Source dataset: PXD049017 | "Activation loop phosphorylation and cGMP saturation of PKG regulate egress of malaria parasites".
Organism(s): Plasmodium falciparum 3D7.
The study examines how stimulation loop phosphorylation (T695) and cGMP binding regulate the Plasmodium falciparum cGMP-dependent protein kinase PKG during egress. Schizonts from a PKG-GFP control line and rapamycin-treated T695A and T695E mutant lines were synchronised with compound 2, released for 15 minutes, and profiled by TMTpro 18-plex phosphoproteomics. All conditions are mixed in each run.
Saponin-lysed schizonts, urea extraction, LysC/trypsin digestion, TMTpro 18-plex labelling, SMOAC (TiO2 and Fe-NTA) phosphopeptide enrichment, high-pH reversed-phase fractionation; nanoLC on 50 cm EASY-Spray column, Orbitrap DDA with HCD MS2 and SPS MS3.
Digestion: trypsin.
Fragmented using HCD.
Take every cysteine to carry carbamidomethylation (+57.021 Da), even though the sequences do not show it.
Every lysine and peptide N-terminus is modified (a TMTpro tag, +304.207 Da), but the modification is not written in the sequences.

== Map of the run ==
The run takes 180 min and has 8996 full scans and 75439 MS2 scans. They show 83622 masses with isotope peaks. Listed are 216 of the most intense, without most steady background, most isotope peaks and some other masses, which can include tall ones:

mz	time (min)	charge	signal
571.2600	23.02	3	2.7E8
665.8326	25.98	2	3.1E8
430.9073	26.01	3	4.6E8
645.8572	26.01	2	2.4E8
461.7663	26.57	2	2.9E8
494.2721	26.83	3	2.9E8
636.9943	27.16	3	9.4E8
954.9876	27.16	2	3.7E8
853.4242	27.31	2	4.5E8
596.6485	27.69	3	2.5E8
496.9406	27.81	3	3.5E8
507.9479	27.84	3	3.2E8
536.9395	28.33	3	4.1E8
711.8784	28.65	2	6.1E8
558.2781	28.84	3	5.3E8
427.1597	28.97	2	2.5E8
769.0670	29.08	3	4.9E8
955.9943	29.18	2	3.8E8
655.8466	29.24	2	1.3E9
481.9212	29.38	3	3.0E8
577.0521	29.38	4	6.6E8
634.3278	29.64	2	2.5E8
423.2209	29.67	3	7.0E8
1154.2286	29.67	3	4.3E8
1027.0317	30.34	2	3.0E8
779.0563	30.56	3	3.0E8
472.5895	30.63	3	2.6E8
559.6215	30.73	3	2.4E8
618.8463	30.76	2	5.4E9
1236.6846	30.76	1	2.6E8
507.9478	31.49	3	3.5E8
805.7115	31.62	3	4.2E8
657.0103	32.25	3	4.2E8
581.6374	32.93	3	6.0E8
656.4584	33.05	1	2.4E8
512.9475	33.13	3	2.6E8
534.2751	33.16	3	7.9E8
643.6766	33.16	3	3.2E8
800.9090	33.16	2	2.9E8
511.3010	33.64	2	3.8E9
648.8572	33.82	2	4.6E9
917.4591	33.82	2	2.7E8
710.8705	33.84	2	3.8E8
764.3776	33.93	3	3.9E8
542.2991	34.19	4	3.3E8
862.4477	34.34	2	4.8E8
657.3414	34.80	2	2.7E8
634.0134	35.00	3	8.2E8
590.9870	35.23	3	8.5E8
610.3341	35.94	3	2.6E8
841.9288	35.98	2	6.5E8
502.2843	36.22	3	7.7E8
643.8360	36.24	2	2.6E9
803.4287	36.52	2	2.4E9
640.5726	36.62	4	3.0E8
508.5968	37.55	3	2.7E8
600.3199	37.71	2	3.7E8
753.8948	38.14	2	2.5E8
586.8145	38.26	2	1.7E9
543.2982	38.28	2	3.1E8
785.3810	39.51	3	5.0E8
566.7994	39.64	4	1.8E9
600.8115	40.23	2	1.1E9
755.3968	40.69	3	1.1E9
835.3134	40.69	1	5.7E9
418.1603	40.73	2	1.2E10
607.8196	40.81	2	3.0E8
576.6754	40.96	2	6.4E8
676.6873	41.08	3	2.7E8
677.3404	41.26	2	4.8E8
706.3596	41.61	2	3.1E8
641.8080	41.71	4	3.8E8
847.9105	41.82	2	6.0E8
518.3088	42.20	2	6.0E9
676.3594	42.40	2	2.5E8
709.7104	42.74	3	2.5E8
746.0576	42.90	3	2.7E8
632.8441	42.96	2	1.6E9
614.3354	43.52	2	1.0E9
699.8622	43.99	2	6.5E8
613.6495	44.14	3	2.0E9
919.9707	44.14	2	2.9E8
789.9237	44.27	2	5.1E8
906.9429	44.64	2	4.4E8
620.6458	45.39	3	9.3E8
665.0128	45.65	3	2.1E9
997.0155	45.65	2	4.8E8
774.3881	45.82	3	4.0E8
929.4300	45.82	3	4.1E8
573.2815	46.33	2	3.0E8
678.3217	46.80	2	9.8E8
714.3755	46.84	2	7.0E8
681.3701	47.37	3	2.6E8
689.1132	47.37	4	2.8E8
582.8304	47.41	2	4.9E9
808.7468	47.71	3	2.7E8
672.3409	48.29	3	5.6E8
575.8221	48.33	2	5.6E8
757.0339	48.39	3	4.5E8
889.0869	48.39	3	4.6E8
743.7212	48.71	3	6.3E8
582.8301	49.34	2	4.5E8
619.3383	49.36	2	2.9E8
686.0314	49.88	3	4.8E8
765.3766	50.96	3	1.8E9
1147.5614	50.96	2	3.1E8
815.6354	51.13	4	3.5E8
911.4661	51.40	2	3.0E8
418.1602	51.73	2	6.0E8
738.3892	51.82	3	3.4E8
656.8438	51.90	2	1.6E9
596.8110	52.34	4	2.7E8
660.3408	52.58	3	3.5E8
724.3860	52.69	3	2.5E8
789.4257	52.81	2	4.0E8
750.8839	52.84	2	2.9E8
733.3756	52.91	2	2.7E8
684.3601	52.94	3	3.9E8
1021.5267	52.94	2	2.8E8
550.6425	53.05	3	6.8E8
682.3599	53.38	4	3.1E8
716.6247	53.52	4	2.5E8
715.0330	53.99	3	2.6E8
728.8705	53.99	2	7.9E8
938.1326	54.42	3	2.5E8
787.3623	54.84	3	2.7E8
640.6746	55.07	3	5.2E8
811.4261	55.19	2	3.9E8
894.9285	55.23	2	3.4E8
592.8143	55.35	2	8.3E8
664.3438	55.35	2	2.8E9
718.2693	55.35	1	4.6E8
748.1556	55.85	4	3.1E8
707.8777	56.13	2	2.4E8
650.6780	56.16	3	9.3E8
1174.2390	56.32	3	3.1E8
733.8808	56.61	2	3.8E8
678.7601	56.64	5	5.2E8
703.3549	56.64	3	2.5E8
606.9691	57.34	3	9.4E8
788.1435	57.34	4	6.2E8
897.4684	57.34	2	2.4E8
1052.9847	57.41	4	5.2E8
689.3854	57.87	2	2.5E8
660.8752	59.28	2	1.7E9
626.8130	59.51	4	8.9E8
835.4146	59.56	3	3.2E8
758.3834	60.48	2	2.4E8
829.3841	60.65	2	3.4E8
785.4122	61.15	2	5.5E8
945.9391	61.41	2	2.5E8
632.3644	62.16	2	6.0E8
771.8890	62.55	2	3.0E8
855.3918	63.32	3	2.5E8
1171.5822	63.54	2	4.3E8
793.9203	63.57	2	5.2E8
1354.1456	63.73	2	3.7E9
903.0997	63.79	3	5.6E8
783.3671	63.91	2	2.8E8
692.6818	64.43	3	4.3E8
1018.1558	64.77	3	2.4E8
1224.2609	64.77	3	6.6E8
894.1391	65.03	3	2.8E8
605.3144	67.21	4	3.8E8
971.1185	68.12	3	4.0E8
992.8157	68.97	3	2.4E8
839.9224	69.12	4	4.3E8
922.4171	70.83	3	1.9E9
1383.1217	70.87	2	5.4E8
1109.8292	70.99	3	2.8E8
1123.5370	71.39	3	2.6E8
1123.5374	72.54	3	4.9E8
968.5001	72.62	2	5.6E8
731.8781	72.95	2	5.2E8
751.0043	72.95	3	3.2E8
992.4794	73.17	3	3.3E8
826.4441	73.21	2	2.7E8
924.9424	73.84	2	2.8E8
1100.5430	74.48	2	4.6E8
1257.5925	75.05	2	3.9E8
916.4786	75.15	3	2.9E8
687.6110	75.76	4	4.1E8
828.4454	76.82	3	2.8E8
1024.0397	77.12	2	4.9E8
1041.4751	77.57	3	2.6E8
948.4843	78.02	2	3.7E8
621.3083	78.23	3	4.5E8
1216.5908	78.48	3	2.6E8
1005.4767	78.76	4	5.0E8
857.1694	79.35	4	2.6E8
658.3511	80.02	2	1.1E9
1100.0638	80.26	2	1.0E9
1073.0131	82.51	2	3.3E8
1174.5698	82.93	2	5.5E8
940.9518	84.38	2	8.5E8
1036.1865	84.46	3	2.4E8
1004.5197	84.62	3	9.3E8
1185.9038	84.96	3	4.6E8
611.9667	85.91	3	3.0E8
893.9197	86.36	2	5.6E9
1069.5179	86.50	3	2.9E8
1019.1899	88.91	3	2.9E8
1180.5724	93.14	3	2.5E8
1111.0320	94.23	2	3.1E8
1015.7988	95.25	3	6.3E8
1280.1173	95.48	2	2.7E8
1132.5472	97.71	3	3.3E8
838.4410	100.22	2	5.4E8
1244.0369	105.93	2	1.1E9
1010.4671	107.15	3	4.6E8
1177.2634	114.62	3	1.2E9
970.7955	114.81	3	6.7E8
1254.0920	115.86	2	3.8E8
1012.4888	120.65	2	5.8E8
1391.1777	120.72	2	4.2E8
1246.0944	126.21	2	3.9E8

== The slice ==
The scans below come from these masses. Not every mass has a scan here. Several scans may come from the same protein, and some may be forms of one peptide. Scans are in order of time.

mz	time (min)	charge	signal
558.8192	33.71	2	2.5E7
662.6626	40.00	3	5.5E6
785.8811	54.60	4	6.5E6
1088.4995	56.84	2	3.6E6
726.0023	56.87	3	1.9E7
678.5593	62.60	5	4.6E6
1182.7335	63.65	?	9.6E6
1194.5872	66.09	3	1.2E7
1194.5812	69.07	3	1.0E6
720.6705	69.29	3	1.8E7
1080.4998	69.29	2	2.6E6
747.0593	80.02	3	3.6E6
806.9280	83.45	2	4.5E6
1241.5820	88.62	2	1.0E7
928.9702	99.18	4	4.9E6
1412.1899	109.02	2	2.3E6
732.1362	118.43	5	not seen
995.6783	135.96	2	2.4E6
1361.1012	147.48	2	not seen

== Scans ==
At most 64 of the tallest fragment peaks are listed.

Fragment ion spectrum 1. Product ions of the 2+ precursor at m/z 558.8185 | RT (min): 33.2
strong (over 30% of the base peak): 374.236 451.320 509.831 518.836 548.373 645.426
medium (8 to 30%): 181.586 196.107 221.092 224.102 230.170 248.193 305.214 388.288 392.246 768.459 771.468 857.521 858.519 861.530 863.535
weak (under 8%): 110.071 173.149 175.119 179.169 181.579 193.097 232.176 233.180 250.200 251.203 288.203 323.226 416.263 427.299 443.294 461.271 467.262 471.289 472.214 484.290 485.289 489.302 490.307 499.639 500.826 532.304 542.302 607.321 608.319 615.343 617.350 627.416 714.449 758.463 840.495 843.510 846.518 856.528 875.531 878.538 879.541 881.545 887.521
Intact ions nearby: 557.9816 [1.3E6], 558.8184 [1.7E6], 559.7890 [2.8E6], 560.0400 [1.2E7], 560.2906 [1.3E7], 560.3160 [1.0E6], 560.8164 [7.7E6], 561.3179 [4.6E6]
Matched peaks: no assignments
Peptide call: unknown

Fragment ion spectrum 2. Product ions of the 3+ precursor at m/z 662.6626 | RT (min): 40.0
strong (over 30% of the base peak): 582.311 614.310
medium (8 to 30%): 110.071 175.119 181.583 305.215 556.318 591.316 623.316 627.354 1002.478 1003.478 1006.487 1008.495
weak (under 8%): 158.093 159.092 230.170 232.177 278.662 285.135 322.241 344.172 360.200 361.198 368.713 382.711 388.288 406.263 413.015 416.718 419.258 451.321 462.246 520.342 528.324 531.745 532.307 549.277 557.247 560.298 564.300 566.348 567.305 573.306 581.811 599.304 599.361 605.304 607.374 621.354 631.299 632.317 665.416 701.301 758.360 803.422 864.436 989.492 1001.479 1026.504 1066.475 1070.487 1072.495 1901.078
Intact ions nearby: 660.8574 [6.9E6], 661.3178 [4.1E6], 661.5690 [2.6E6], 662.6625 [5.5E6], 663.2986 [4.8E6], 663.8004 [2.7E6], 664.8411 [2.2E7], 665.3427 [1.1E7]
Matched peaks: [(110.071, "imm H"), (627.354, "b3"), (305.215, "tag ion"), (556.318, "b2"), (451.321, "y1"), (419.258, "b1"), (566.348, "y2"), (278.662, "b2^2"), (382.711, "b4^2"), (599.361, "a3"), (665.416, "y3"), (528.324, "a2")]
Peptide call: NHAHFS[Phospho]NEVDK, 90%

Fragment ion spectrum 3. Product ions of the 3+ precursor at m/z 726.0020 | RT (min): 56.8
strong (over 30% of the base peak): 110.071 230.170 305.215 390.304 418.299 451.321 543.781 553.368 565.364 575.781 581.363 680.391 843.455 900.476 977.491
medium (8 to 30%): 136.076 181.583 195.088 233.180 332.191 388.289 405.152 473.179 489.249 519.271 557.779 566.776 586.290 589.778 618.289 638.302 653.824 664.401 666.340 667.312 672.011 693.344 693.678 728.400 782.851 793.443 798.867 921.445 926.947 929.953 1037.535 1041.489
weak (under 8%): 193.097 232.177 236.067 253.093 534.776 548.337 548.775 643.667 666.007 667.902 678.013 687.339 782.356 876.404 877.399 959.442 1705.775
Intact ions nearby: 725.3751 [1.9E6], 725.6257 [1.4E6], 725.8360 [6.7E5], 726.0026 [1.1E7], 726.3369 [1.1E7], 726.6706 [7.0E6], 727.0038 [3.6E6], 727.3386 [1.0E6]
Matched peaks: [(110.071, "imm H"), (418.299, "b1"), (900.476, "y5"), (565.364, "y2"), (680.391, "y3"), (581.363, "b2"), (305.215, "tag ion"), (451.321, "y1"), (843.455, "y4"), (390.304, "a1"), (553.368, "a2"), (1041.489, "b6-98"), (1037.535, "y6"), (664.401, "b3-64"), (519.271, "y6^2"), (589.778, "b7-98^2"), (618.289, "b8-98^2"), (693.678, "prec-98^3 13C"), (195.088, "internal HG"), (136.076, "imm Y"), (728.400, "b3"), (473.179, "internal DHGY"), (693.344, "prec-98^3"), (793.443, "b4-64"), (548.337, "y2-17"), (253.093, "internal DH")]
Peptide call: IYM[Oxidation]ES[Phospho]DHGYDNK, 99%

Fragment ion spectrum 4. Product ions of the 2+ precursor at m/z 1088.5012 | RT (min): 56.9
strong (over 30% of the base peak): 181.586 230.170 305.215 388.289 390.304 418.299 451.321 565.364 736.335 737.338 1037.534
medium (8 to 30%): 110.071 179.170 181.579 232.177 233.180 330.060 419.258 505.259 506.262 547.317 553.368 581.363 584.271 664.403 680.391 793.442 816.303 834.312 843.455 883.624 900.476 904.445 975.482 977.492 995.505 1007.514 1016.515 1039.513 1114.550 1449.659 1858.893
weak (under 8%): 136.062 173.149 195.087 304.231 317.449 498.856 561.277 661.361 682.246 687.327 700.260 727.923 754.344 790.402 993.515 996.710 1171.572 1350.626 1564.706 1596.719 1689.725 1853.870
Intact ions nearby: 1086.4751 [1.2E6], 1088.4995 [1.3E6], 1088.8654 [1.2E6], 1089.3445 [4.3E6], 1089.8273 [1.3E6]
Same neutral mass as scan 3, in a different charge state and at about the same time. Recurring here: that scan's b1, b2, y1, y2, y3, y4, y5 and y6.
Matched peaks: [(305.215, "tag ion"), (418.299, "b1"), (451.321, "y1"), (565.364, "y2"), (390.304, "a1"), (1037.534, "y6"), (900.476, "y5"), (581.363, "b2"), (553.368, "a2"), (680.391, "y3"), (793.442, "b4-64"), (843.455, "y4"), (664.403, "b3-64"), (110.071, "imm H"), (1039.513, "prec-98^2"), (1350.626, "y9-98")]
Peptide call: IYM[Oxidation]ES[Phospho]DHGYDNK, 99%

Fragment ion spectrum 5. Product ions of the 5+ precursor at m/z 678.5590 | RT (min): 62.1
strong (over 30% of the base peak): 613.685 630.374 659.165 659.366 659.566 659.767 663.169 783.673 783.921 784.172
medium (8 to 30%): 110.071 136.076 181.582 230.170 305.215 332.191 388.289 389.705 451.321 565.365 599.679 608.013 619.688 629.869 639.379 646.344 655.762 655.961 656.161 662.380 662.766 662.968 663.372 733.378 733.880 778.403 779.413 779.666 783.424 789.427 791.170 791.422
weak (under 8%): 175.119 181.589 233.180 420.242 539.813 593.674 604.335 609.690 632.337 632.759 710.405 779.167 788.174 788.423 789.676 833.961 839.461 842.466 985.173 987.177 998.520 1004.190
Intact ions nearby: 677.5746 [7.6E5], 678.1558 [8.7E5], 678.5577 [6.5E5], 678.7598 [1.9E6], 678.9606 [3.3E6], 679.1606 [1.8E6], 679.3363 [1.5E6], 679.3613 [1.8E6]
Matched peaks: no assignments
Peptide call: unassigned

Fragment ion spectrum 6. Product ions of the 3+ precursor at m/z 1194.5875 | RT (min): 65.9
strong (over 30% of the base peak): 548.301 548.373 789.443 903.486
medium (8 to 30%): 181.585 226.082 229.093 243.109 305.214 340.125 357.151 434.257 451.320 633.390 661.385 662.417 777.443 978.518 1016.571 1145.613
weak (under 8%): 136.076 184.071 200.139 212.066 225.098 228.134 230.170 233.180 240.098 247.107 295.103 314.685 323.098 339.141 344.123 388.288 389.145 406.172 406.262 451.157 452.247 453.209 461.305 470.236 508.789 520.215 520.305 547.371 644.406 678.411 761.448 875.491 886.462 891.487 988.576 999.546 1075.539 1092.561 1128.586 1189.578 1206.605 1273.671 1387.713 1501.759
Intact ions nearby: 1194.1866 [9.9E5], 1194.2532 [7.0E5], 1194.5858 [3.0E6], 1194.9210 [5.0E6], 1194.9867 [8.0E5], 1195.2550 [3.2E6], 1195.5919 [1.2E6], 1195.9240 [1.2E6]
Matched peaks: [(548.373, "y2"), (903.486, "b5"), (548.301, "b2"), (789.443, "b4"), (661.385, "b3"), (1016.571, "b6"), (451.320, "y1"), (434.257, "b1"), (633.390, "a3"), (1145.613, "b7"), (662.417, "y3"), (243.109, "internal QN"), (305.214, "tag ion"), (357.151, "internal QNN"), (229.093, "internal NN"), (777.443, "y4"), (978.518, "y6"), (875.491, "a5"), (988.576, "a6"), (891.487, "y5"), (1273.671, "b8"), (228.134, "internal NI"), (520.305, "a2"), (1206.605, "y8"), (1501.759, "b10"), (886.462, "b5-17"), (136.076, "imm Y"), (1092.561, "y7"), (761.448, "a4"), (200.139, "internal NI-28"), (406.172, "internal NQY"), (1075.539, "y7-17"), (1387.713, "b9"), (1189.578, "y8-17"), (406.262, "a1"), (1128.586, "b7-17"), (520.215, "internal NNQY"), (644.406, "y3-18"), (470.236, "internal NIQN"), (344.123, "internal NDN"), (999.546, "b6-17")]
Peptide call: ENIQNIEQNNINNQYNQNNSNDNPK, 99%

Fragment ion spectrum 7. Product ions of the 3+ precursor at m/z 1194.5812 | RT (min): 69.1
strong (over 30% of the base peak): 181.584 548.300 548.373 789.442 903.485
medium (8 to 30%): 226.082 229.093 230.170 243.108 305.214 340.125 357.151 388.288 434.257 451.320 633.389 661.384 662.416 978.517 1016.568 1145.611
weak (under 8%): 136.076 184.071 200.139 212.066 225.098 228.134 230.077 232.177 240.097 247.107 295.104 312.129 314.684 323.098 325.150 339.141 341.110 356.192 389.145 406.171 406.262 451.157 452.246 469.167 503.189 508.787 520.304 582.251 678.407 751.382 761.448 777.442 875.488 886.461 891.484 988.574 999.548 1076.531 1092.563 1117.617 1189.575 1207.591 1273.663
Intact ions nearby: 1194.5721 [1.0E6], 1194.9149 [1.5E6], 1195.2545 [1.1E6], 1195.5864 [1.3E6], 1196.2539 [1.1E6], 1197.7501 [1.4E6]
The same precursor as scan 6, but 3 min later. Recurring here: scan 6's b8, y1, y2, y3, y4, y5, y6 and y7.
Matched peaks: [(548.373, "y2"), (903.485, "b5"), (548.300, "b2"), (789.442, "b4"), (661.384, "b3"), (451.320, "y1"), (1016.568, "b6"), (633.389, "a3"), (434.257, "b1"), (662.416, "y3"), (305.214, "tag ion"), (1145.611, "b7"), (243.108, "internal QN"), (978.517, "y6"), (357.151, "internal QNN"), (229.093, "internal NN"), (136.076, "imm Y"), (891.484, "y5"), (777.442, "y4"), (761.448, "a4"), (875.488, "a5"), (200.139, "internal NI-28"), (886.461, "b5-17"), (988.574, "a6"), (228.134, "internal NI"), (520.304, "a2"), (406.171, "internal NQY"), (1273.663, "b8"), (230.077, "internal ND"), (1092.563, "y7"), (406.262, "a1"), (999.548, "b6-17"), (1117.617, "a7"), (356.192, "internal NIQ"), (1189.575, "y8-17")]
Peptide call: ENIQNIEQNNINNQYNQNNSNDNPK, 90%

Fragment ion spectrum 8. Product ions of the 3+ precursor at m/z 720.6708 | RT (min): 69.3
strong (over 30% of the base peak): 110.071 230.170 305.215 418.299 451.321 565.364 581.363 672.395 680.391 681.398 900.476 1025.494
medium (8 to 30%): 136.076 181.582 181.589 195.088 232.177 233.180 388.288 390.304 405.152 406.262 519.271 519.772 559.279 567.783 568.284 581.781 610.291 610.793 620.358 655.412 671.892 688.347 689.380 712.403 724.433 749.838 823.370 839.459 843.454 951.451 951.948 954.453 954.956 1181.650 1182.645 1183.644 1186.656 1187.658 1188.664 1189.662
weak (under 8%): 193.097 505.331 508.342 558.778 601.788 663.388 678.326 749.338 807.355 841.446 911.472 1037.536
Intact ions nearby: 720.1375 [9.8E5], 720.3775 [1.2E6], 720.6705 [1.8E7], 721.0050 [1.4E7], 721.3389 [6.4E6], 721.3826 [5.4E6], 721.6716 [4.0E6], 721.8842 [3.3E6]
Against scan 3, this peptide measures about 15.99 Da lighter. Recurring here: that scan's b2, y1, y2, y3, y4, y5, y6 and y6^2. Shifted by that mass: scan 3's b3 to 712.403.
Matched peaks: [(110.071, "imm H"), (418.299, "b1"), (1025.494, "b6-98"), (305.215, "tag ion"), (581.363, "b2"), (565.364, "y2"), (900.476, "y5"), (680.391, "y3"), (451.321, "y1"), (568.284, "y7-18^2 13C"), (610.793, "b8-98^2 13C"), (567.783, "y7-18^2"), (712.403, "b3"), (581.781, "b7-98^2"), (843.454, "y4"), (390.304, "a1"), (610.291, "b8-98^2"), (749.838, "b10-98^2 13C"), (195.088, "internal HG"), (519.772, "y6^2 13C"), (136.076, "imm Y"), (519.271, "y6^2"), (841.446, "b4"), (749.338, "b10-98^2"), (1037.536, "y6")]
Peptide call: IYMES[Phospho]DHGYDNK, 99%

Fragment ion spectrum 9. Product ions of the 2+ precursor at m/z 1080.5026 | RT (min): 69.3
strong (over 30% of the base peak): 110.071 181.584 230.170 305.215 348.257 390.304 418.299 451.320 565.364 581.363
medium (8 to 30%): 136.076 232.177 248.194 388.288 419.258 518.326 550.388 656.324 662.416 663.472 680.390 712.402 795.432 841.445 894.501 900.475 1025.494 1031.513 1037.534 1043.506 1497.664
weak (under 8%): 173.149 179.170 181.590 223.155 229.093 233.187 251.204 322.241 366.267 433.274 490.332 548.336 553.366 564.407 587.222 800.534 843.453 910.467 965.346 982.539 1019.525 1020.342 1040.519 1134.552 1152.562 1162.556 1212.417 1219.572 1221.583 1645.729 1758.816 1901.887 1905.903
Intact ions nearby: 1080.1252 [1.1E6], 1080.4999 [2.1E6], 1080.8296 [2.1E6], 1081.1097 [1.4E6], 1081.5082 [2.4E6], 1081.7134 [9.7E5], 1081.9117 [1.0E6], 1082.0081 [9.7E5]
Same neutral mass as scan 8, at another charge and at about the same time. The peaks in common include scan 8's b3, b4, y1, y2, y3, y4, y5 and y6.
Matched peaks: [(305.215, "tag ion"), (418.299, "b1"), (451.320, "y1"), (565.364, "y2"), (390.304, "a1"), (110.071, "imm H"), (581.363, "b2"), (1037.534, "y6"), (1025.494, "b6-98"), (900.475, "y5"), (1031.513, "prec-98^2"), (712.402, "b3"), (680.390, "y3"), (841.445, "b4"), (136.076, "imm Y"), (1497.664, "b10-98"), (553.366, "a2"), (843.453, "y4"), (1152.562, "y7"), (1162.556, "b7-98"), (1221.583, "y8-98"), (910.467, "b5-98"), (1219.572, "b8-98"), (548.336, "y2-17"), (1019.525, "y6-18"), (1134.552, "y7-18")]
Peptide call: IYMES[Phospho]DHGYDNK, 99%

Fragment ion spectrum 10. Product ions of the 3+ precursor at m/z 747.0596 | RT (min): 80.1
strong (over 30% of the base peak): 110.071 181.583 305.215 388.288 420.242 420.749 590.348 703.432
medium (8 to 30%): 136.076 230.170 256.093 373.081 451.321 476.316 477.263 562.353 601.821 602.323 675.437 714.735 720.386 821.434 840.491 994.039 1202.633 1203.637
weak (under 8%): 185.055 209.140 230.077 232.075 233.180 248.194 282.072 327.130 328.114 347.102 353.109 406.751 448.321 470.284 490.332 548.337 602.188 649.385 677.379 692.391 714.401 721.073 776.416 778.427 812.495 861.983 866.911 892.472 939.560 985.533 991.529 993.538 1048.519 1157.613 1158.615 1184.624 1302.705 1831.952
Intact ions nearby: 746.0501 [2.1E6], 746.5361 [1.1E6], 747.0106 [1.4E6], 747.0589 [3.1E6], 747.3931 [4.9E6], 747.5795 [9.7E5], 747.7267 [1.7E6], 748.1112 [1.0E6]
Matched peaks: no assignments
Peptide call: unassigned

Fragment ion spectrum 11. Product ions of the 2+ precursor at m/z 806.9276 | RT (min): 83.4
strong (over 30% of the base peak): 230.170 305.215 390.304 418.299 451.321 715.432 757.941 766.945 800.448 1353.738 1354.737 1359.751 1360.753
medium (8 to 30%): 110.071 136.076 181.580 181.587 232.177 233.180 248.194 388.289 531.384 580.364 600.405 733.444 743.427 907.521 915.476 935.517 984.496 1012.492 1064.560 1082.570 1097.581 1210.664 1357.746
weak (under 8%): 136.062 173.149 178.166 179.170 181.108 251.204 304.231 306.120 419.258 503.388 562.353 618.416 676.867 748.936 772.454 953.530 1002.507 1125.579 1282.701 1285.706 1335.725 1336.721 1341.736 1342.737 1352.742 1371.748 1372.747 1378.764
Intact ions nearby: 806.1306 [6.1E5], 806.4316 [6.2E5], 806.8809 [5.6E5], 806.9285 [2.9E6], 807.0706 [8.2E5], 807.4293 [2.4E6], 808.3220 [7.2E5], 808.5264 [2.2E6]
Matched peaks: [(757.941, "prec-98^2"), (418.299, "b1"), (305.215, "tag ion"), (451.321, "y1"), (800.448, "y4"), (715.432, "b4-98"), (390.304, "a1"), (1097.581, "y7-98"), (580.364, "y2"), (531.384, "b2"), (1064.560, "b7-98"), (984.496, "y6-98"), (136.076, "imm Y"), (600.405, "b3-98"), (935.517, "b6-98"), (915.476, "y5"), (743.427, "y3"), (562.353, "y2-18"), (503.388, "a2"), (772.454, "b5-98")]
Peptide call: LIS[Phospho]DGYEK, 99%

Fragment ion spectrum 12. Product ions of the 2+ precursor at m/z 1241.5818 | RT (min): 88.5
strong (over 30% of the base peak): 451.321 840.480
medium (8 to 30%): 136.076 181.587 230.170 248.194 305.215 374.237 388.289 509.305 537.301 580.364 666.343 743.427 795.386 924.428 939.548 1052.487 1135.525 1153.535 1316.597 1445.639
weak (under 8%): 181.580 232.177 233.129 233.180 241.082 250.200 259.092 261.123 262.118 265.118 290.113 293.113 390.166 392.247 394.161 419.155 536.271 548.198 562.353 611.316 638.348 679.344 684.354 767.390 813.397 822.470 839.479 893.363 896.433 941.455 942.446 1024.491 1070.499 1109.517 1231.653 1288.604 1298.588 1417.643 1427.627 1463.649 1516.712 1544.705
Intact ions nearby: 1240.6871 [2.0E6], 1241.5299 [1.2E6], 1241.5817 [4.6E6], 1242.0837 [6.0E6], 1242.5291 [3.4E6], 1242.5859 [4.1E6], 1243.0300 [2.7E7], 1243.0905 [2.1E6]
Matched peaks: [(840.480, "y4"), (451.321, "y1"), (305.215, "tag ion"), (580.364, "y2"), (924.428, "b5-98"), (666.343, "b3-98"), (795.386, "b4-98"), (1445.639, "b9-98"), (1052.487, "b6-98"), (1153.535, "b7-98"), (537.301, "b2-98"), (939.548, "y5"), (136.076, "imm Y"), (743.427, "y3"), (1316.597, "b8-98"), (233.129, "internal PY-28"), (394.161, "internal TYE"), (822.470, "y4-18"), (1544.705, "b10-98"), (293.113, "internal YE"), (261.123, "internal PY"), (259.092, "internal EE"), (562.353, "y2-18"), (1231.653, "y7"), (390.166, "internal PYE"), (893.363, "b4"), (265.118, "internal TY"), (241.082, "internal EE-18")]
Peptide call: S[Phospho]YEEEQTYEVPYEK, 75% / SYEEEQT[Phospho]YEVPYEK, 25%
The doubt is over which residue is modified.

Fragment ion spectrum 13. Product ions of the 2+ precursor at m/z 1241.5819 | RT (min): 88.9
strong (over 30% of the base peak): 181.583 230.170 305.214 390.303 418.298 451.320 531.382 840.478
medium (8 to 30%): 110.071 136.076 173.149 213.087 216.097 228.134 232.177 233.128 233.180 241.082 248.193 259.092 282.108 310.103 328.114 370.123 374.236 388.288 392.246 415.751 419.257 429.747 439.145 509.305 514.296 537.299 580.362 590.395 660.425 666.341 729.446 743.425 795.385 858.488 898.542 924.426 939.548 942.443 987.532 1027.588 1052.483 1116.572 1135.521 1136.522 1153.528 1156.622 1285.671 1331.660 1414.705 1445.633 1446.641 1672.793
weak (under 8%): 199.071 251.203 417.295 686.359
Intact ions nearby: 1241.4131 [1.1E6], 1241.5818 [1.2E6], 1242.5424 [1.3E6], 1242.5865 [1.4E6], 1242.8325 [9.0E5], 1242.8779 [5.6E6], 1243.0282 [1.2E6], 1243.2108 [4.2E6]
Matched peaks: [(305.214, "tag ion"), (840.478, "y4"), (451.320, "y1"), (136.076, "imm Y"), (924.426, "b5-98"), (580.362, "y2"), (666.341, "b3-98"), (795.385, "b4-98"), (1052.483, "b6-98"), (537.299, "b2-98"), (743.425, "y3"), (1153.528, "b7-98"), (1446.641, "b9-98 13C"), (1445.633, "b9-98"), (939.548, "y5")]
Peptide call: S[Phospho]YEEEQTYEVPYEK, 99%

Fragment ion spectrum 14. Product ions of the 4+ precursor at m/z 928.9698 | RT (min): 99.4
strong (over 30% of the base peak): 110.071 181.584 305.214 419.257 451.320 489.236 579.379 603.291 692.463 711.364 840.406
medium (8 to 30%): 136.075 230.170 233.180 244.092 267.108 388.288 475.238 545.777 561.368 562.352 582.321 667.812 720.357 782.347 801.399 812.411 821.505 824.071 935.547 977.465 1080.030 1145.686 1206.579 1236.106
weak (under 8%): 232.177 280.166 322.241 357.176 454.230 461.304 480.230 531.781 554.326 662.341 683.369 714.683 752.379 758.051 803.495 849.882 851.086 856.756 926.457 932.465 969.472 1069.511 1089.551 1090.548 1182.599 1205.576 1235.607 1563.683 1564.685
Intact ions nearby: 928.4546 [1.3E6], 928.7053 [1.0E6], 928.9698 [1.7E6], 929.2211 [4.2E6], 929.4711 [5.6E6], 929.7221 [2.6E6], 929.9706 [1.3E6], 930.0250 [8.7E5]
Matched peaks: [(840.406, "b4"), (451.320, "y1"), (579.379, "y2"), (110.071, "imm H"), (489.236, "b5^2"), (305.214, "tag ion"), (603.291, "b7^2"), (711.364, "b3"), (692.463, "y3"), (419.257, "b1"), (562.352, "y2-17"), (782.347, "b10^2"), (977.465, "b5"), (821.505, "y4"), (582.321, "b2"), (935.547, "y5"), (136.075, "imm Y"), (812.411, "a4"), (1145.686, "y7"), (1236.106, "b15-98^2 13C"), (1080.030, "b12^2"), (720.357, "b12^3"), (545.777, "b6^2"), (667.812, "b8^2"), (561.368, "y2-18"), (244.092, "internal EN"), (1206.579, "b7 13C"), (267.108, "internal EH"), (1090.548, "b6"), (1205.576, "b7"), (1564.685, "b10 13C"), (758.051, "b13^3"), (357.176, "internal LNE"), (554.326, "a2"), (480.230, "b5-18^2"), (683.369, "a3"), (1235.607, "b15-98^2"), (454.230, "internal PLNE"), (1563.683, "b10"), (803.495, "y4-18")]
Peptide call: NYEEHIDENDYKLES[Phospho]PLNEIQK, 99%

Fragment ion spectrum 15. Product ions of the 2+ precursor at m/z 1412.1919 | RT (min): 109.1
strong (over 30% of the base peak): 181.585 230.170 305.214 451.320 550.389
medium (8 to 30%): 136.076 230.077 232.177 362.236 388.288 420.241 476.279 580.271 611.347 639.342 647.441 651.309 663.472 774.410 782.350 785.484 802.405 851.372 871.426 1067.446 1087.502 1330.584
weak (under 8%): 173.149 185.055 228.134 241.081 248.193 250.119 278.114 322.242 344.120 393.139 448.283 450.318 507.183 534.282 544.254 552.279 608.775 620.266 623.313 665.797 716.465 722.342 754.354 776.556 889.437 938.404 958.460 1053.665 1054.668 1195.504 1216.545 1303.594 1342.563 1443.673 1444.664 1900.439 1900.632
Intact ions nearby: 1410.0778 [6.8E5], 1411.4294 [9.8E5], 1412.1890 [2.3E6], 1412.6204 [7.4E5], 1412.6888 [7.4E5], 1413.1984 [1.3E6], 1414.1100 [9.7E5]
Matched peaks: [(451.320, "y1"), (550.389, "y2"), (305.214, "tag ion"), (476.279, "b2"), (663.472, "y3"), (639.342, "b3"), (611.347, "a3"), (802.405, "b4"), (774.410, "a4"), (136.076, "imm Y"), (871.426, "b5-18"), (1330.584, "b9-98"), (1087.502, "b7-98"), (362.236, "b1"), (230.077, "internal ND"), (1216.545, "b8-98"), (507.183, "internal NDNY"), (958.460, "b6-98"), (776.556, "y4"), (448.283, "a2"), (1443.673, "b10-98"), (250.119, "internal NY-28"), (228.134, "internal NI"), (344.120, "internal NDN"), (393.139, "internal DNY"), (1053.665, "y6"), (278.114, "internal NY"), (889.437, "b5")]
Peptide call: GNYYSS[Phospho]EENINDNYIIVK, 90% / GNYYS[Phospho]SEENINDNYIIVK, 5%
The doubt is over which residue is modified.

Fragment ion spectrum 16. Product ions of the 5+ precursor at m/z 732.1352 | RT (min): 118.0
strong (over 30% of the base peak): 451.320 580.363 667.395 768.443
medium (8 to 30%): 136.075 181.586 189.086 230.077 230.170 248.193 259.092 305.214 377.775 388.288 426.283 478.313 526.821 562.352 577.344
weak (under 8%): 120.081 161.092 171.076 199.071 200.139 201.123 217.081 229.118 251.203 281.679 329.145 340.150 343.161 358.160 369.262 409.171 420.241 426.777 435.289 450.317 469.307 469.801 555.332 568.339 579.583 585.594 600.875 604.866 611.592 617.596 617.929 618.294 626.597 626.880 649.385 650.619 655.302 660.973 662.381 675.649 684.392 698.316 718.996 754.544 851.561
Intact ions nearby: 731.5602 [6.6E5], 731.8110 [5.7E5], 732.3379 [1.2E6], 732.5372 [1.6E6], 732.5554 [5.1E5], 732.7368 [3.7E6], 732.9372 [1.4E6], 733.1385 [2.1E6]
Matched peaks: no assignments
Peptide call: unidentified

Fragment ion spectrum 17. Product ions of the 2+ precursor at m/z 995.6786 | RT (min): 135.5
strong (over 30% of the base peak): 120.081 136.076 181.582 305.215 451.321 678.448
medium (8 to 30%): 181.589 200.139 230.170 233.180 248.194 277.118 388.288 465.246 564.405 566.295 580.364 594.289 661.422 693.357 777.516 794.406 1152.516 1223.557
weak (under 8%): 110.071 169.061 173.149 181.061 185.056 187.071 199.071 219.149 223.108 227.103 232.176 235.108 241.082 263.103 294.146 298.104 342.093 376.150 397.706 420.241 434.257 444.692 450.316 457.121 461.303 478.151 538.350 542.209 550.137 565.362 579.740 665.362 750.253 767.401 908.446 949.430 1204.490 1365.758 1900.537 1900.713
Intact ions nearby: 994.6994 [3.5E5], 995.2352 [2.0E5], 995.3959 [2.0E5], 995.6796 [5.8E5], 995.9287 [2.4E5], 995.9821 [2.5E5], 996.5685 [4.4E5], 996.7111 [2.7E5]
Matched peaks: no assignments
Peptide call: no reliable match

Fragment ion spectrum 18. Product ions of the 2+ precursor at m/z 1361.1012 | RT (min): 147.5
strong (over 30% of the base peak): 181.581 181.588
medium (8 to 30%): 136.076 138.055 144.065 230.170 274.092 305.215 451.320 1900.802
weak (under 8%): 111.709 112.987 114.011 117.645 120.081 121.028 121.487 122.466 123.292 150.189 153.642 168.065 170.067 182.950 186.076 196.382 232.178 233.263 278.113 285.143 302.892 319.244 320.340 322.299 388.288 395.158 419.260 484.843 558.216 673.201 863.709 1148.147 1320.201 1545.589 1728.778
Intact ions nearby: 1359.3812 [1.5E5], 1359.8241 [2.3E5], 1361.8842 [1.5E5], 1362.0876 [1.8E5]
Matched peaks: no assignments
Peptide call: unknown

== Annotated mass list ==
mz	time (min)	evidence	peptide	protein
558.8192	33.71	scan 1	not assigned	-
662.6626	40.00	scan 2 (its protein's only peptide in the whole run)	NHAHFS[Phospho]NEVDK	PF3D7_0210200 (rests on one peptide)
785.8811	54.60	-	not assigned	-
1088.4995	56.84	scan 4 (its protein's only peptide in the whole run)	IYM[Oxidation]ES[Phospho]DHGYDNK	Uncharacterized protein (A0A5K1K8U7) (rests on one peptide)
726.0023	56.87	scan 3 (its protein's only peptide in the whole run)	IYM[Oxidation]ES[Phospho]DHGYDNK	Uncharacterized protein (A0A5K1K8U7) (rests on one peptide)
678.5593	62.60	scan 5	not assigned	-
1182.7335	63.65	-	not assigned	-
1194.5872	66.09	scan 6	ENIQNIEQNNINNQYNQNNSNDNPK	Ubiquitin carboxyl-terminal hydrolase (Q8I3J3)
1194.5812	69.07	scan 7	ENIQNIEQNNINNQYNQNNSNDNPK	Ubiquitin carboxyl-terminal hydrolase (Q8I3J3)
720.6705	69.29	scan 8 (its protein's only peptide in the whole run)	IYMES[Phospho]DHGYDNK	Uncharacterized protein (A0A5K1K8U7) (rests on one peptide)
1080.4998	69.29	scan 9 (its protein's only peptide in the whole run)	IYMES[Phospho]DHGYDNK	Uncharacterized protein (A0A5K1K8U7) (rests on one peptide)
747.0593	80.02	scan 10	not assigned	-
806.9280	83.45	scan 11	LIS[Phospho]DGYEK	CLASP domain-containing protein, putative (Q8IKY3)
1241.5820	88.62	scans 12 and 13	S[Phospho]YEEEQTYEVPYEK	CLASP domain-containing protein, putative (Q8IKY3)
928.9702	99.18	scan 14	NYEEHIDENDYKLES[Phospho]PLNEIQK	CLASP domain-containing protein, putative (Q8IKY3)
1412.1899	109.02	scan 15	GNYYSS[Phospho]EENINDNYIIVK (site uncertain)	CLASP domain-containing protein, putative (Q8IKY3)
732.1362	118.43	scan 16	not assigned	-
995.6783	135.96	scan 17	not assigned	-
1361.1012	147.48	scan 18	not assigned	-

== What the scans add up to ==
- Scans 11, 12, 13, 14 and 15: 4 peptides of CLASP domain-containing protein, putative (PF3D7_1449100, Q8IKY3). These scans cover residues 95-116, 150-163, 349-356 and 418-435 of its 1029 residues.